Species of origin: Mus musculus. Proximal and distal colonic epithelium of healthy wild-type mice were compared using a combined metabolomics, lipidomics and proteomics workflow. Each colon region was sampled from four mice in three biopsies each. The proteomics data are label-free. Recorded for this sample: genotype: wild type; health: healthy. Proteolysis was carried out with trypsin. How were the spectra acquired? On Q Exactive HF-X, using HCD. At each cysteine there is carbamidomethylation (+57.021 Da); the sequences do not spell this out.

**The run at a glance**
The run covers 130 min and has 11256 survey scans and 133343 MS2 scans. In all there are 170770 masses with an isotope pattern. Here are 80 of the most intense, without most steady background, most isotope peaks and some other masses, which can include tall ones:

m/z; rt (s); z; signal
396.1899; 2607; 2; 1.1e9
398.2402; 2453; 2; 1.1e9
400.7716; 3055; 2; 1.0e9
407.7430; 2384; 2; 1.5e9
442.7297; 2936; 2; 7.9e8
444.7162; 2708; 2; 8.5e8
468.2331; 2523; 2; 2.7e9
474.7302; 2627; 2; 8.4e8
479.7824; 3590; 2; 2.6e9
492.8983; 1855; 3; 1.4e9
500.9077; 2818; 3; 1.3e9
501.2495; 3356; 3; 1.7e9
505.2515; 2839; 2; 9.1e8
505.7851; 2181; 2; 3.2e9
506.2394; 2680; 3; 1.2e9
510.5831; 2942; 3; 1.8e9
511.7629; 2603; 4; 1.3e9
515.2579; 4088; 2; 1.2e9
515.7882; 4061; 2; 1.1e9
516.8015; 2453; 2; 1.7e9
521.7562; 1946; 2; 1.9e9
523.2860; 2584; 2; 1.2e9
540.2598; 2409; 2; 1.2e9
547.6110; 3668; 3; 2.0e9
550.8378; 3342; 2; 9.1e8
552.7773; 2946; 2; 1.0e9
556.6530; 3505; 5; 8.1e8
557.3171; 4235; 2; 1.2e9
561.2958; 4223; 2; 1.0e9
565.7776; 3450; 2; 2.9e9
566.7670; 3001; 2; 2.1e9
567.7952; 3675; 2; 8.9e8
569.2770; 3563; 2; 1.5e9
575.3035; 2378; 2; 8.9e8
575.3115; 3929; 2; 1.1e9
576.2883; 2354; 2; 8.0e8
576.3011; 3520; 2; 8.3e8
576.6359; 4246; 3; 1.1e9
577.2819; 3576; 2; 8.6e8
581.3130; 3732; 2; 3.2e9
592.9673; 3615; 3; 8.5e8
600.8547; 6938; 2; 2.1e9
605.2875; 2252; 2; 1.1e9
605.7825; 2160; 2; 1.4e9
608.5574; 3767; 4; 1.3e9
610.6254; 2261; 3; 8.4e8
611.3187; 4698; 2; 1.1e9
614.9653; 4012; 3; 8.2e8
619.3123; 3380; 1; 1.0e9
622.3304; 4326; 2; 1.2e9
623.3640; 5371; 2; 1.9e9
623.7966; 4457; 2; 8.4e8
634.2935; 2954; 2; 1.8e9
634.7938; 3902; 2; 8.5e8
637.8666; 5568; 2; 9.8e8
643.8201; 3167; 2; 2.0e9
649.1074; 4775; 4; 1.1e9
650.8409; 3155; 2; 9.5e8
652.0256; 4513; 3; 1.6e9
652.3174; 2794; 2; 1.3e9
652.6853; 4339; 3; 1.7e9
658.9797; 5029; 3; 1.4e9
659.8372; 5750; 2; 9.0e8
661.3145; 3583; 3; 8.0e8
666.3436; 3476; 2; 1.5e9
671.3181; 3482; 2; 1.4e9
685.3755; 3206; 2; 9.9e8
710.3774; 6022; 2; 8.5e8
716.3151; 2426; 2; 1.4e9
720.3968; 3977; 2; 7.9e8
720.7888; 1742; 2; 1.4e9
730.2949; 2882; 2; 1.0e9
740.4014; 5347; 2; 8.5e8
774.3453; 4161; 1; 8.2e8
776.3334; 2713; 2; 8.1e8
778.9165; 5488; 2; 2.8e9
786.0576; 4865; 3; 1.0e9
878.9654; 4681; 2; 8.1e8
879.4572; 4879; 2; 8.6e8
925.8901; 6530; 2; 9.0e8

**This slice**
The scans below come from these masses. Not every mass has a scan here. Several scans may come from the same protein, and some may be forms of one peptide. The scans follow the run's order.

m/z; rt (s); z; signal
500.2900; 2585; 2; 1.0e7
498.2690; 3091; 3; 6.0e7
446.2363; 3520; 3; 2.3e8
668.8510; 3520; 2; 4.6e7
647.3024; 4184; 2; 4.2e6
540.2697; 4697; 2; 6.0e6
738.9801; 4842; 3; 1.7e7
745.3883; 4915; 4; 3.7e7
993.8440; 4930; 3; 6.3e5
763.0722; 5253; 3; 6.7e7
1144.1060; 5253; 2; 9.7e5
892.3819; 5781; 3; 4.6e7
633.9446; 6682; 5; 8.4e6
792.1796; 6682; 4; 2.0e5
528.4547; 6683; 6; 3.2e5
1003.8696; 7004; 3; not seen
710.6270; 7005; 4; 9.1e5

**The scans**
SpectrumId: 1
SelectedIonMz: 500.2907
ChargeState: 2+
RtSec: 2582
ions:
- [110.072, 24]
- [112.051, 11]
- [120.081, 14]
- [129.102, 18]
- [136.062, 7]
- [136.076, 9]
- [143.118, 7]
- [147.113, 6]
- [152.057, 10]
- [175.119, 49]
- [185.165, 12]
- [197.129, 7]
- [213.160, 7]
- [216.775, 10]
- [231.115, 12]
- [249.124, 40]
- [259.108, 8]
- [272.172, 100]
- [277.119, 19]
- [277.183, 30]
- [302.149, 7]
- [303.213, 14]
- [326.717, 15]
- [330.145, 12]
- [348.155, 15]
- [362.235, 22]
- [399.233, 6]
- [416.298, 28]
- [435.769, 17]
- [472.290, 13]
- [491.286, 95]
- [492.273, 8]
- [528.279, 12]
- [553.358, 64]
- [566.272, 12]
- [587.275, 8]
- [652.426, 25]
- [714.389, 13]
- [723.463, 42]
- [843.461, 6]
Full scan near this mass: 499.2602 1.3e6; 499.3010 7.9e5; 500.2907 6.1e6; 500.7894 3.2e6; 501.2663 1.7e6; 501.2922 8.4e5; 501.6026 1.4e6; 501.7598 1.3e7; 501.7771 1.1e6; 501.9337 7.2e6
Peaks accounted for:
y1 175.119
y2 303.213
y3 416.298
y4 553.358
y4^2 277.183
y5 652.426
y5^2 326.717
y6 723.463
y6^2 362.235
y7^2 435.769
b2 277.119
b3 348.155
b2-H2O 259.108
b3-H2O 330.145
b5-H2O 566.272
a2 249.124
p-H2O^2 491.286
imm H 110.072
imm F 120.081
Likeliest peptide: EFAVHLKR 0.99
Further peaks fit a co-eluting peptide: RLEEPSLR, charge 2, m/z 500.28; its peaks: b3 399.233, y4 472.290, b4 528.279, y7 843.461

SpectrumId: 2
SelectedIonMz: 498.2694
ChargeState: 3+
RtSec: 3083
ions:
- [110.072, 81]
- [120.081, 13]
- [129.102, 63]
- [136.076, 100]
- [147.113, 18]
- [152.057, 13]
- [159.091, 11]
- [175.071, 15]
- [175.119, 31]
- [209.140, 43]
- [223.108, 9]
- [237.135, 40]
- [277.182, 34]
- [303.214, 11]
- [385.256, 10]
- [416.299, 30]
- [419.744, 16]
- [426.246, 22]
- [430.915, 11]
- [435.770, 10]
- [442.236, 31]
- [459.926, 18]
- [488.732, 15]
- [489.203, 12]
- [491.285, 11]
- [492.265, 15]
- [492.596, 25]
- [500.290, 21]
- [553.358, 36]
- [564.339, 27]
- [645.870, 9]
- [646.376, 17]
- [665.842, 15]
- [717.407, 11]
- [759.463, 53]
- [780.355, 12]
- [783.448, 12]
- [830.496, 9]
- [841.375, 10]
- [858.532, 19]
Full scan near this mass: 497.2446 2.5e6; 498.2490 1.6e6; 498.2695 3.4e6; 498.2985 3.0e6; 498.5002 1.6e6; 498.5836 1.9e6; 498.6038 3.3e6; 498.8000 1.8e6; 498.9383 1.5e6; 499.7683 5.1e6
Relative to scan 1, the neutral mass is about 493.22 Da heavier. Shared peaks include that scan's y1, y2, y3, y4, y4^2 and y7^2. Moved by the same mass: that scan's b3 to 841.375 (b7 here).
Peaks accounted for:
y1 175.119
y2 303.214
y3 416.299
y4 553.358
y4^2 277.182
y7^2 435.770
y8^2 500.290
y9^2 564.339
y10^2 645.870
y10^3 430.915
y11^3 459.926
b7 841.375
y8-H2O^2 491.285
a2 175.071
p-H2O^3 492.265
p-NH3^3 492.596
internal VH-CO 209.140
internal VH 237.135
imm H 110.072
imm F 120.081
imm Y 136.076
Likeliest peptide: DSYKEFAVHLKR 0.99

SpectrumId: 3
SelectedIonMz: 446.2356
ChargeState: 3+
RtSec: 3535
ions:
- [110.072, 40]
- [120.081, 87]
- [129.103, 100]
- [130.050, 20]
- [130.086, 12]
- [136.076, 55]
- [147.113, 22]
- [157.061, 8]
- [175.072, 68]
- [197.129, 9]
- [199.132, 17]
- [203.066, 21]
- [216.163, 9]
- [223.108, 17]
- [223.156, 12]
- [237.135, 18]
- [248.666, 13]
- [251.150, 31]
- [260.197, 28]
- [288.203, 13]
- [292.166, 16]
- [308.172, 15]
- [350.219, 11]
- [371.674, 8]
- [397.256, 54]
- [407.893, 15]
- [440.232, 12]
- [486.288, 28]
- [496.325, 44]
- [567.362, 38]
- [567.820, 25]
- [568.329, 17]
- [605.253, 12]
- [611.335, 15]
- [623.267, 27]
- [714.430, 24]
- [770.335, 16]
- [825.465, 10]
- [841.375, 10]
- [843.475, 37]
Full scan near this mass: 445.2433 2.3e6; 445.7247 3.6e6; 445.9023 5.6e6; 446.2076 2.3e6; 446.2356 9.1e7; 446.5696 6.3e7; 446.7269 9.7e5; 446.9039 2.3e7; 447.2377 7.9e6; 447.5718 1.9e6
Compared with scan 2, the neutral mass is about 156.10 Da lighter. The peaks in common include scan 2's b7. Moved by the same mass, divided by the ion's charge: that scan's y2 to 147.113 (y1 here), y3 to 260.197 (y2 here), y4 to 397.256 (y3 here), y4^2 to 199.132 (y3^2 here), y9^2 to 486.288 (y8^2 here).
Peaks accounted for:
y1 147.113
y2 260.197
y3 397.256
y3^2 199.132
y4 496.325
y4^2 248.666
y5 567.362
y6 714.430
y7 843.475
y8^2 486.288
y9^2 567.820
y10^2 611.335
y10^3 407.893
b2 203.066
b5 623.267
b6 770.335
b7 841.375
y1-H2O 129.103
y1-NH3 130.086
y7-H2O 825.465
b5-H2O 605.253
a2 175.072
p-H2O^3 440.232
internal HL-CO 223.156
internal VH 237.135
internal HL 251.150
internal YK 292.166
internal AVH 308.172
internal VHL 350.219
imm H 110.072
imm F 120.081
imm Y 136.076
Likeliest peptide: DSYKEFAVHLK 0.99

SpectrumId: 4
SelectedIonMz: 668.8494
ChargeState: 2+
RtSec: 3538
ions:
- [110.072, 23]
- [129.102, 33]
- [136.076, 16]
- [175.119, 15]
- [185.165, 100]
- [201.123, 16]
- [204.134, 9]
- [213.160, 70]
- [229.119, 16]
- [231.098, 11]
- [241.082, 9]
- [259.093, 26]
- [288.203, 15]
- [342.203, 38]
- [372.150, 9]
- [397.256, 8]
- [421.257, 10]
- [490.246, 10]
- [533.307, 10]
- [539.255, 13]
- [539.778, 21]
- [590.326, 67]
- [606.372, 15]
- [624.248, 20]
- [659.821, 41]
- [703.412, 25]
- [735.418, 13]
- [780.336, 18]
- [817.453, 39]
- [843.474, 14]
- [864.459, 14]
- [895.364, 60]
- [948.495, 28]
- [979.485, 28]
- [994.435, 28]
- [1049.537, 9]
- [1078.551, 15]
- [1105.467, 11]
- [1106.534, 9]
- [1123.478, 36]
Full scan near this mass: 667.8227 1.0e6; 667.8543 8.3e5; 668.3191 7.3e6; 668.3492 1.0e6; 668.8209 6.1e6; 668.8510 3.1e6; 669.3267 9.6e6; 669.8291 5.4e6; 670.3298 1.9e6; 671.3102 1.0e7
Peaks accounted for:
y3 397.256
y7 843.474
b9^2 539.255
y1-H2O 129.102
imm H 110.072
imm Y 136.076
Likeliest peptide: DSYKEFAVHLK 0.90
Further peaks fit a co-eluting peptide: SGSGTMNLGGSLTR, charge 2, m/z 669.33; its peaks: y1 175.119, y5 533.307, y6 590.326, y7 703.412, y8 817.453, y9 948.495, y10 1049.537

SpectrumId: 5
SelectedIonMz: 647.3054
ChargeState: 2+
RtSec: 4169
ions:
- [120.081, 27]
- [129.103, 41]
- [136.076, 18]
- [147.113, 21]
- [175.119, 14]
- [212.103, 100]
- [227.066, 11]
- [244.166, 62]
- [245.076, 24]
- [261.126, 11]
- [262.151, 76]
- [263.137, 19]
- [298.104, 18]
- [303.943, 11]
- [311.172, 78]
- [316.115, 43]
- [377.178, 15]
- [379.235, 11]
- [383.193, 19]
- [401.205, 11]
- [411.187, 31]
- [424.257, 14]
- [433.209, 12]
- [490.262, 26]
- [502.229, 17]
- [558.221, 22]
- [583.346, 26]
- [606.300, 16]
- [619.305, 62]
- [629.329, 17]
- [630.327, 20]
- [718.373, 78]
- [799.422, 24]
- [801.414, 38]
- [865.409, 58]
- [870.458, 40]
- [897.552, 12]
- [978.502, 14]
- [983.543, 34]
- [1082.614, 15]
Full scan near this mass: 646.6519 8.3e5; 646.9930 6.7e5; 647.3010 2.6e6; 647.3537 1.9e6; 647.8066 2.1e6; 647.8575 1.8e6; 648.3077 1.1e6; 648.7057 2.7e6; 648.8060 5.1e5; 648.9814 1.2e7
Peaks accounted for:
y1 175.119
y2 262.151
y3 377.178
y4 490.262
y5 619.305
y6 718.373
y7 865.409
y7^2 433.209
y8 978.502
b2 245.076
b3 316.115
y7-CH4SO 801.414
b2-H2O 227.066
b3-H2O 298.104
b4-H2O 411.187
b5-H2O 558.221
internal LM(ox) 261.126
Likeliest peptide: EDALM(ox)VELDSR 0.99

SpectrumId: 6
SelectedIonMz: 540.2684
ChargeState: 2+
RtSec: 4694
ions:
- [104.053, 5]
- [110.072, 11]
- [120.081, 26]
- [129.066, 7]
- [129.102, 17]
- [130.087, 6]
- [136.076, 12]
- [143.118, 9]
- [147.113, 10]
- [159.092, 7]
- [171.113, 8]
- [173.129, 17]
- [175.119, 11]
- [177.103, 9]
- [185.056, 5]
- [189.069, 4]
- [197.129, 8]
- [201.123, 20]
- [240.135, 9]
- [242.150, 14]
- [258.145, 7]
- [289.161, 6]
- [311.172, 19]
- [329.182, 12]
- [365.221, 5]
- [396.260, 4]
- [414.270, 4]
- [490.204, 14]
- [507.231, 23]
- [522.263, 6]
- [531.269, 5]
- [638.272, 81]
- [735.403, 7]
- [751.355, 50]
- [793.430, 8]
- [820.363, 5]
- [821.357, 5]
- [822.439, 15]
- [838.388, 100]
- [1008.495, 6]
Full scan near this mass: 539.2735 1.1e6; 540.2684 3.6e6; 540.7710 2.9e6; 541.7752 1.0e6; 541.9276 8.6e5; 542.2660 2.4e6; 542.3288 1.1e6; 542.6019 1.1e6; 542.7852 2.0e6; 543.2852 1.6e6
Peaks accounted for:
y1 175.119
y2 289.161
y3 507.231
y4 638.272
y5 751.355
y6 838.388
y8 1008.495
b2 129.066
b3 242.150
b4 329.182
y3-NH3 490.204
y6-NH3 821.357
b4-H2O 311.172
p-H2O^2 531.269
internal GL-CO 143.118
internal GL 171.113
internal LS-CO 173.129
internal LS 201.123
internal GLS-H2O 240.135
internal GLS 258.145
imm M 104.053
imm W 159.092
Likeliest peptide: AGLSLMW(diox)NR 0.90

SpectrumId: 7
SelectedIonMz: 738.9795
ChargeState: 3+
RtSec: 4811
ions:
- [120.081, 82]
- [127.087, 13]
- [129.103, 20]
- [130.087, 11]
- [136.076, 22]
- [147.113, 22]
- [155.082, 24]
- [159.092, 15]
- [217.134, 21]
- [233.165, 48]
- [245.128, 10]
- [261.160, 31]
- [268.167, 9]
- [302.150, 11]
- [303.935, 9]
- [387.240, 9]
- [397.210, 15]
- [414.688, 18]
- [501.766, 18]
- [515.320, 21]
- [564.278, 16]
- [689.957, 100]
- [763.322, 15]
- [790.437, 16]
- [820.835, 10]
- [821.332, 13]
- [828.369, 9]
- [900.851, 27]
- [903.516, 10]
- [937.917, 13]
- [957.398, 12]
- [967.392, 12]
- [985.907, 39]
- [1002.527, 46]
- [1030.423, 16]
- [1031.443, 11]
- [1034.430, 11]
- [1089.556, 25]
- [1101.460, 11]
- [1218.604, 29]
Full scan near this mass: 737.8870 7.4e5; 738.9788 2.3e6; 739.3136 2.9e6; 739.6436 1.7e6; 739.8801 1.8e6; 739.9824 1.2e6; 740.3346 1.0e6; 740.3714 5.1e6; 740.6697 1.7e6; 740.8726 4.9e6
Peaks accounted for:
y1 147.113
y3 397.210
y6 828.369
y6^2 414.688
y8 1030.423
y9 1101.460
y12^2 763.322
y13^2 820.835
y14^2 900.851
y15^2 957.398
y16^2 985.907
y17^2 1034.430
y17^3 689.957
b2 245.128
b3 302.150
b8 967.392
y1-H2O 129.103
y1-NH3 130.087
a2 217.134
internal PG-CO 127.087
internal PG 155.082
internal PGL 268.167
imm F 120.081
imm Y 136.076
y13^2 isotope 821.332
Likeliest peptide: FPGLCDYNFASDCRDSYK 0.99

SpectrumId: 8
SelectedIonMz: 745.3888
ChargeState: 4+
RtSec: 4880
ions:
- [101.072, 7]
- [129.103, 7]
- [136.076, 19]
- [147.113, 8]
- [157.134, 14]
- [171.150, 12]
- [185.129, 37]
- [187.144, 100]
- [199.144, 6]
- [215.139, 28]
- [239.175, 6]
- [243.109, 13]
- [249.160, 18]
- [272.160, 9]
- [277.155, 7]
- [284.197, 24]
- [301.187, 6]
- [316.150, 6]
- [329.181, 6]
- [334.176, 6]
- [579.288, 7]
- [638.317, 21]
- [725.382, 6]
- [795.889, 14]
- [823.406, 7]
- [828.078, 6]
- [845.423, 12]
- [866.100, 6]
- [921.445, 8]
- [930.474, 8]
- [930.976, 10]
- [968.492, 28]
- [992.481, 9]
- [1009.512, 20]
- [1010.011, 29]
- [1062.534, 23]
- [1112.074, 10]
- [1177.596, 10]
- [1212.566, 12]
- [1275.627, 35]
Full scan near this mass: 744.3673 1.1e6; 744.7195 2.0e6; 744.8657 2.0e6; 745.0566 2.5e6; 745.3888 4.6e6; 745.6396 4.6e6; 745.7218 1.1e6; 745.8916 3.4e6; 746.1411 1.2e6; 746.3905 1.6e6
Peaks accounted for:
y1 147.113
y17^2 968.492
y19^2 1062.534
y20^2 1112.074
y21^2 1177.596
y23^3 828.078
y24^3 866.100
b2 185.129
b3 284.197
y1-H2O 129.103
y5-H2O 579.288
y18-H2O^2 1010.011
a2 157.134
internal NGA 243.109
imm Y 136.076
Likeliest peptide: LAVVNGAMVSTPHYSSGLLIEKNDAYTK 0.90

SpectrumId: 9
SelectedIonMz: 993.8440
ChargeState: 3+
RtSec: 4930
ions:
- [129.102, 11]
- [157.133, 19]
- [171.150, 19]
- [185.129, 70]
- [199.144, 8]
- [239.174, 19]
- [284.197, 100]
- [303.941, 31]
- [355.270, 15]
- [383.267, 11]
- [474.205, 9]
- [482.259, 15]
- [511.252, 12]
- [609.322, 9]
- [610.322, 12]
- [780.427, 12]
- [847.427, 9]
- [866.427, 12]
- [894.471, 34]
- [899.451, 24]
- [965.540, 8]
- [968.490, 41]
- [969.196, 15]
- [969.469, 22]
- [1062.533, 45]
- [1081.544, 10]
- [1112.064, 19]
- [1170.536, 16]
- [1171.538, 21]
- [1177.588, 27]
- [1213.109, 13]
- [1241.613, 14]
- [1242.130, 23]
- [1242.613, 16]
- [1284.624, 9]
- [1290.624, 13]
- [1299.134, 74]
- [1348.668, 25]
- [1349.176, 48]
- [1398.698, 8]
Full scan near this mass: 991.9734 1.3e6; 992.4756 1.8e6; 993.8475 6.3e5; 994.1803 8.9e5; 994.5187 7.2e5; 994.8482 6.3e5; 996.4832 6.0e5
Relative to scan 8, the neutral mass is about 0.98 Da heavier. Shared peaks include scan 8's b2, b3, y17^2, y19^2, y20^2 and y21^2.
Peaks accounted for:
y4 482.259
y9 1081.544
y17^2 968.490
y19^2 1062.533
y20^2 1112.064
y21^2 1177.588
y22^2 1213.109
y23^2 1241.613
y24^2 1299.134
y25^2 1348.668
y25^3 899.451
b2 185.129
b3 284.197
b4 383.267
y1-H2O 129.102
y24-NH3^2 1290.624
b7-NH3 609.322
a2 157.133
a4 355.270
internal VV-CO 171.150
internal VV 199.144
y25^2 isotope 1349.176
Likeliest peptide: LAVVN(deam)GAMVSTPHYSSGLLIEKNDAYTK 0.90

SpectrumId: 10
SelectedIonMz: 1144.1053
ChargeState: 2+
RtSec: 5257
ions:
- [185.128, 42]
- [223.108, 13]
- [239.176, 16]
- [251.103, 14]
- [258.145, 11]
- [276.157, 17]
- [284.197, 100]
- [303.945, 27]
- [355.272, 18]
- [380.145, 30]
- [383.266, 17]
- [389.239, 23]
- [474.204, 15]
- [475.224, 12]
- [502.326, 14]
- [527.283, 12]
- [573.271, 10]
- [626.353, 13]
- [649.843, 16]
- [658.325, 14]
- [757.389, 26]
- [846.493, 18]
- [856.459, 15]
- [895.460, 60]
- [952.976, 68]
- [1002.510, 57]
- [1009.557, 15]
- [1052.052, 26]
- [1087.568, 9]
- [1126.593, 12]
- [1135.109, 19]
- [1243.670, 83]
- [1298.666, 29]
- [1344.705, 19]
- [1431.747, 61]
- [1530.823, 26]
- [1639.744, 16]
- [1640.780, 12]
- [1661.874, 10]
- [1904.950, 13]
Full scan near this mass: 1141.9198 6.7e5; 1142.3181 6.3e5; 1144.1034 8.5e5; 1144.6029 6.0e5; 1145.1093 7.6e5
Relative to scan 9, this peptide measures about 692.31 Da lighter. Recurring here: scan 9's b2, b3 and b4. Shifted by that mass, divided by the ion's charge: scan 9's y9 to 389.239 (y3 here), y23^2 to 895.460 (y17^2 here), y24^2 to 952.976 (y18^2 here), y25^2 to 1002.510 (y19^2 here).
Peaks accounted for:
y2 276.157
y3 389.239
y4 502.326
y8 846.493
y9 1009.557
y11 1243.670
y12 1344.705
y13 1431.747
y14 1530.823
y15 1661.874
y17^2 895.460
y18 1904.950
y18^2 952.976
y19^2 1002.510
y20^2 1052.052
y21^2 1087.568
b2 185.128
b3 284.197
b4 383.266
b7 626.353
b8 757.389
b9 856.459
y2-H2O 258.145
a4 355.272
p-H2O^2 1135.109
internal YS-CO 223.108
internal YS 251.103
Likeliest peptide: LAVVN(deam)GAMVSTPHYSSGLLIEK 0.98

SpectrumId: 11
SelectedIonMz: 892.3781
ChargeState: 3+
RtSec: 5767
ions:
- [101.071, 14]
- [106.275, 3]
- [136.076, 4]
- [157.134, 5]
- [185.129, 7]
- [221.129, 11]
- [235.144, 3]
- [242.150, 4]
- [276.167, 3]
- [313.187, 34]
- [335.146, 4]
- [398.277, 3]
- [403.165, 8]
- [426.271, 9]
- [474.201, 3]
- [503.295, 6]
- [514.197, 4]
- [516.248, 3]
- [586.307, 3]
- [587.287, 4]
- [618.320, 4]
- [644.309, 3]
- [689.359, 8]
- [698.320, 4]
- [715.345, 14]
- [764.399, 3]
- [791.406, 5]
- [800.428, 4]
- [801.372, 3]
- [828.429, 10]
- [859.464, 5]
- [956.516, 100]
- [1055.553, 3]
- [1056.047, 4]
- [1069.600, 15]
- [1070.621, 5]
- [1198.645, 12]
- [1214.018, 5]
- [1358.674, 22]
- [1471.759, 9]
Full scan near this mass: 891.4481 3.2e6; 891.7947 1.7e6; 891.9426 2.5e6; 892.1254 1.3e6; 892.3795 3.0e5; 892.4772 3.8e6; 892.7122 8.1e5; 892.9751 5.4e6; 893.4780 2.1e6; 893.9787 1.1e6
Peaks accounted for:
y2 335.146
y20^2 1214.018
b4-H2O 403.165
a2 221.129
imm Y 136.076
Likeliest peptide: TFDGDVYRFPGLCDYNFASDCR 0.60

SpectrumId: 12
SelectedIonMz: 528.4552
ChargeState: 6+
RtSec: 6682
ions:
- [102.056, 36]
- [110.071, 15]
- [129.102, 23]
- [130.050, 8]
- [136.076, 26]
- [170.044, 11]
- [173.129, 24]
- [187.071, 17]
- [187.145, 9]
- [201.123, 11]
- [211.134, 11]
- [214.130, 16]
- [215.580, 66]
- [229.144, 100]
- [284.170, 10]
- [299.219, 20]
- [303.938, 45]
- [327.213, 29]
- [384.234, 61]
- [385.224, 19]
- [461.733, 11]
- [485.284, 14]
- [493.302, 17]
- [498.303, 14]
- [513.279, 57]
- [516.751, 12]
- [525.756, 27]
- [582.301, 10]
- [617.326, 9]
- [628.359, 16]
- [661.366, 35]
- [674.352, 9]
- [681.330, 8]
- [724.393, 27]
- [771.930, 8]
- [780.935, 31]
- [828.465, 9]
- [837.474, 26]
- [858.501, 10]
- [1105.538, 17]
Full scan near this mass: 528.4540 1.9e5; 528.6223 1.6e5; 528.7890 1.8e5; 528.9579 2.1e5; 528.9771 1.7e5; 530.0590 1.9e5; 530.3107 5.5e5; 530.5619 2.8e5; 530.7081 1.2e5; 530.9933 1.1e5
Peaks accounted for:
y2 284.170
y3 385.224
y4 498.303
y5 661.366
y9 1105.538
y10^2 617.326
y12^2 724.393
y13^2 780.935
y14^2 837.474
b2 214.130
b3 327.213
b4 384.234
b5 513.279
b10^2 461.733
b11^2 525.756
b12^2 582.301
y1-H2O 129.102
y13-H2O^2 771.930
y14-H2O^2 828.465
b8-NH3 681.330
b11-H2O^2 516.751
a3 299.219
a5 485.284
internal SI-CO 173.129
internal GE 187.071
internal SI 201.123
imm E 102.056
imm H 110.071
imm Y 136.076
Likeliest peptide: RGLGEAGGHSQIESILITIKDDTIYLTHK 0.99

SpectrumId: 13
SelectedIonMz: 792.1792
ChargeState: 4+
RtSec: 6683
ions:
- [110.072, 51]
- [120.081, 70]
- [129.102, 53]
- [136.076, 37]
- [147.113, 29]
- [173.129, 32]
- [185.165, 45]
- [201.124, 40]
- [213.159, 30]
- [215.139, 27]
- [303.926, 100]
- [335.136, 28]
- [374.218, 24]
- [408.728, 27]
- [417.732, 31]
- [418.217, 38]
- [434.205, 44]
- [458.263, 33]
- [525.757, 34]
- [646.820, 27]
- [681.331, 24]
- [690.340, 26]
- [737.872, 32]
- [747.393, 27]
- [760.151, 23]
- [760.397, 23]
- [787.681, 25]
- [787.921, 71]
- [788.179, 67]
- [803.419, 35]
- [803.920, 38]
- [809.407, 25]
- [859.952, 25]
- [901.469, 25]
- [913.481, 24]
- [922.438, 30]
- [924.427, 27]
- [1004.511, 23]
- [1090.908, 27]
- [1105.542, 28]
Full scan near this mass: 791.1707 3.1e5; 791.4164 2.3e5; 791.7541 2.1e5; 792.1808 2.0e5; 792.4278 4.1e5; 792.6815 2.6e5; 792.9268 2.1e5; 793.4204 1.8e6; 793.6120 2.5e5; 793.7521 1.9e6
Peaks accounted for:
y1 147.113
y9 1105.542
b9^2 418.217
b10 922.438
b11^2 525.757
b13^2 646.820
b14^2 690.340
b16^2 803.419
b17^2 859.952
y1-H2O 129.102
b8-NH3 681.331
b15-H2O^2 737.872
b18-H2O^2 901.469
p-H2O^4 787.681
p-NH3^4 787.921
internal TIKD 458.263
imm H 110.072
imm Y 136.076
p-NH3^4 isotope 788.179
b16^2 isotope 803.920
Likeliest peptide: RGLGEAGGHSQIESILITIKDDTIYLTHK 0.90

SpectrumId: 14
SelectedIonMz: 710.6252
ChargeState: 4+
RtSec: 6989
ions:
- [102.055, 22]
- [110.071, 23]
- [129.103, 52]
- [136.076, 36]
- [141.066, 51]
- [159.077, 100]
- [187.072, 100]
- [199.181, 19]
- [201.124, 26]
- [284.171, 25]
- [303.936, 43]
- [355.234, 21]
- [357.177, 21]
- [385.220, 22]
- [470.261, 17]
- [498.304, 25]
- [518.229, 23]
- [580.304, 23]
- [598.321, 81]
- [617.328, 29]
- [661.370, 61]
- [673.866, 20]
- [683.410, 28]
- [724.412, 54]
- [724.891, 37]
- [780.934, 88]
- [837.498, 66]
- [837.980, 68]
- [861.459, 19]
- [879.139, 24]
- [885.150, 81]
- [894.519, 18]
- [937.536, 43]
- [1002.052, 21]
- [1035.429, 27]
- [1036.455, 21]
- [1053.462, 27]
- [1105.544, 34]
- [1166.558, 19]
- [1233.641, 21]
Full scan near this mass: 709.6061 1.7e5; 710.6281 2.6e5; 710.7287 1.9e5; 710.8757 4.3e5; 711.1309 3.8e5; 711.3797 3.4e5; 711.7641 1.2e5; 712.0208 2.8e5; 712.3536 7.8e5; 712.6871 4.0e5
Relative to scan 12, the neutral mass is about 326.22 Da lighter. The peaks in common include that scan's y2, y3, y4, y5, y9, y10^2 and y13^2.
Peaks accounted for:
y2 284.171
y3 385.220
y4 498.304
y5 661.370
y9 1105.544
y10 1233.641
y10^2 617.328
y11^2 673.866
y13^2 780.934
y16^2 937.536
y17^2 1002.052
y23^3 861.459
y24^3 885.150
b2 187.072
b11 1053.462
b12 1166.558
y1-H2O 129.103
b11-H2O 1035.429
b11-H2O^2 518.229
a2 159.077
internal SI 201.124
imm E 102.055
imm H 110.071
imm Y 136.076
Likeliest peptide: GEAGGHSQIESILITIKDDTIYLTHK 0.99

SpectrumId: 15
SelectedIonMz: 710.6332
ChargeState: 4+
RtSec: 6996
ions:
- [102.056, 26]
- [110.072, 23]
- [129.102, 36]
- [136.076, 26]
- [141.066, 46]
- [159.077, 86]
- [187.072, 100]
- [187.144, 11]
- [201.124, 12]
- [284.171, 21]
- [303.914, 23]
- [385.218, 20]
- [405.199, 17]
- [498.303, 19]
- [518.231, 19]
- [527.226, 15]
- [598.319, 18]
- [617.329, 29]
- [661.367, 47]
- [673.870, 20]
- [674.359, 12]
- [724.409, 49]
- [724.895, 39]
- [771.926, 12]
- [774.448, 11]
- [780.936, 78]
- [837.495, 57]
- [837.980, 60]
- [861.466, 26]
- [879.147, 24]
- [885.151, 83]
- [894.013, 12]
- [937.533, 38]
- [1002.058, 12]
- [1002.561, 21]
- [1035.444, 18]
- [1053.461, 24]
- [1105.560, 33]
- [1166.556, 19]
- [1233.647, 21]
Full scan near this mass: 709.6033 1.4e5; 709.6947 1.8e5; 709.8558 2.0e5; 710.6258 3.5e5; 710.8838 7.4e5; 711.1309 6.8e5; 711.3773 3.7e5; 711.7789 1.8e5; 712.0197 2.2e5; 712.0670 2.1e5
The same precursor as scan 14 and at about the same time. Shared peaks include that scan's y10, y10^2, y11^2, y13^2, y16^2, y17^2, y23^3 and y24^3.
Peaks accounted for:
y2 284.171
y3 385.218
y4 498.303
y5 661.367
y6 774.448
y9 1105.560
y10 1233.647
y10^2 617.329
y11^2 673.870
y13^2 780.936
y15^2 894.013
y16^2 937.533
y17^2 1002.058
y23^3 861.466
y24^3 885.151
b2 187.072
b11 1053.461
b11^2 527.226
b12 1166.556
y1-H2O 129.102
y13-H2O^2 771.926
b11-H2O 1035.444
b11-H2O^2 518.231
a2 159.077
internal SI 201.124
imm E 102.056
imm H 110.072
imm Y 136.076
y17^2 isotope 1002.561
Likeliest peptide: GEAGGHSQIESILITIKDDTIYLTHK 0.90

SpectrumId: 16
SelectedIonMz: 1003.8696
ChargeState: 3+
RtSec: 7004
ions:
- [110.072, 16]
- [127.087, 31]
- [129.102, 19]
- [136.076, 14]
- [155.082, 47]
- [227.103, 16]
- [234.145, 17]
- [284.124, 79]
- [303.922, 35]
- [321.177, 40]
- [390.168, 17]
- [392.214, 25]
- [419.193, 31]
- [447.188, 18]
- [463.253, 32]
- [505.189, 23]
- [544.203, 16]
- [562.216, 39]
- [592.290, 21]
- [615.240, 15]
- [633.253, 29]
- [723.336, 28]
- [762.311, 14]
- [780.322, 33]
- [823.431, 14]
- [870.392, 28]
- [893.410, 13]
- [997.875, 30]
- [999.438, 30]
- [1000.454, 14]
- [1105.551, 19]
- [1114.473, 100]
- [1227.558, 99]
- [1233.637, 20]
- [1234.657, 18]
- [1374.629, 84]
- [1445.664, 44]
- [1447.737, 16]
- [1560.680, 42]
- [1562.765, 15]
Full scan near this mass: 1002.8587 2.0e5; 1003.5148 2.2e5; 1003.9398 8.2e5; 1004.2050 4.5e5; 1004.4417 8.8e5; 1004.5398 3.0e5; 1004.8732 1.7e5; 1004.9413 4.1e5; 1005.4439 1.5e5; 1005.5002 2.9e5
Peaks accounted for:
y9 1105.551
y10 1233.637
y21^2 1234.657
y1-H2O 129.102
b17-H2O^2 823.431
p-H2O^3 997.875
imm H 110.072
imm Y 136.076
Likeliest peptide: GLGEAGGHSQIESILITIKDDTIYLTHK 0.60
Further peaks fit a co-eluting peptide: GPEYDAFLDEFMEAASSK, charge 2, m/z 1003.94; its peaks: b2 155.082, y2 234.145, b3 284.124, y3 321.177, y4 392.214, b4 447.188, y5 463.253, b5 562.216, y6 592.290, b6 633.253, y7 723.336, b7 780.322, b8 893.410, y10 1114.473, y11 1227.558, y12 1374.629, y13 1445.664, y14 1560.680

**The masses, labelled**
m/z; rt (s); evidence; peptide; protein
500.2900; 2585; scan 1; EFAVHLKR; Muc2
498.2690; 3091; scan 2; DSYKEFAVHLKR; Muc2
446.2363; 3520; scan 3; DSYKEFAVHLK; Muc2
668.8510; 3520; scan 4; DSYKEFAVHLK; Muc2
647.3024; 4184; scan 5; EDALM(ox)VELDSR; Muc2
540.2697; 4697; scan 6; AGLSLMW(diox)NR; Muc2
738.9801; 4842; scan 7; FPGLCDYNFASDCRDSYK; Muc2
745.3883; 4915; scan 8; LAVVNGAMVSTPHYSSGLLIEKNDAYTK; Muc2
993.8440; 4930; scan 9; LAVVN(deam)GAMVSTPHYSSGLLIEKNDAYTK; Muc2
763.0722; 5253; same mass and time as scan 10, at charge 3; LAVVN(deam)GAMVSTPHYSSGLLIEK; Muc2
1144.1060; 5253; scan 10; LAVVN(deam)GAMVSTPHYSSGLLIEK; Muc2
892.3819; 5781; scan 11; TFDGDVYRFPGLCDYNFASDCR (uncertain); Muc2, if the peptide is right
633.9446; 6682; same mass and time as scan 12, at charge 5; RGLGEAGGHSQIESILITIKDDTIYLTHK; Muc2
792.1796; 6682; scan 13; RGLGEAGGHSQIESILITIKDDTIYLTHK; Muc2
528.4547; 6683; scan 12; RGLGEAGGHSQIESILITIKDDTIYLTHK; Muc2
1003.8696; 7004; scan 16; GLGEAGGHSQIESILITIKDDTIYLTHK (uncertain); Muc2, if the peptide is right
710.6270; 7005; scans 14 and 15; GEAGGHSQIESILITIKDDTIYLTHK; Muc2

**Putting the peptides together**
- Scans 1, 2, 3, 4, 5, 6, 7, 8, 9, 10, 12, 13, 14 and 15: 10 peptides of Mucin-2 (Muc2, Q80Z19). These scans cover residues 52-133 and 138-157 of its 4576 residues. Scans 11 and 16 may belong here too.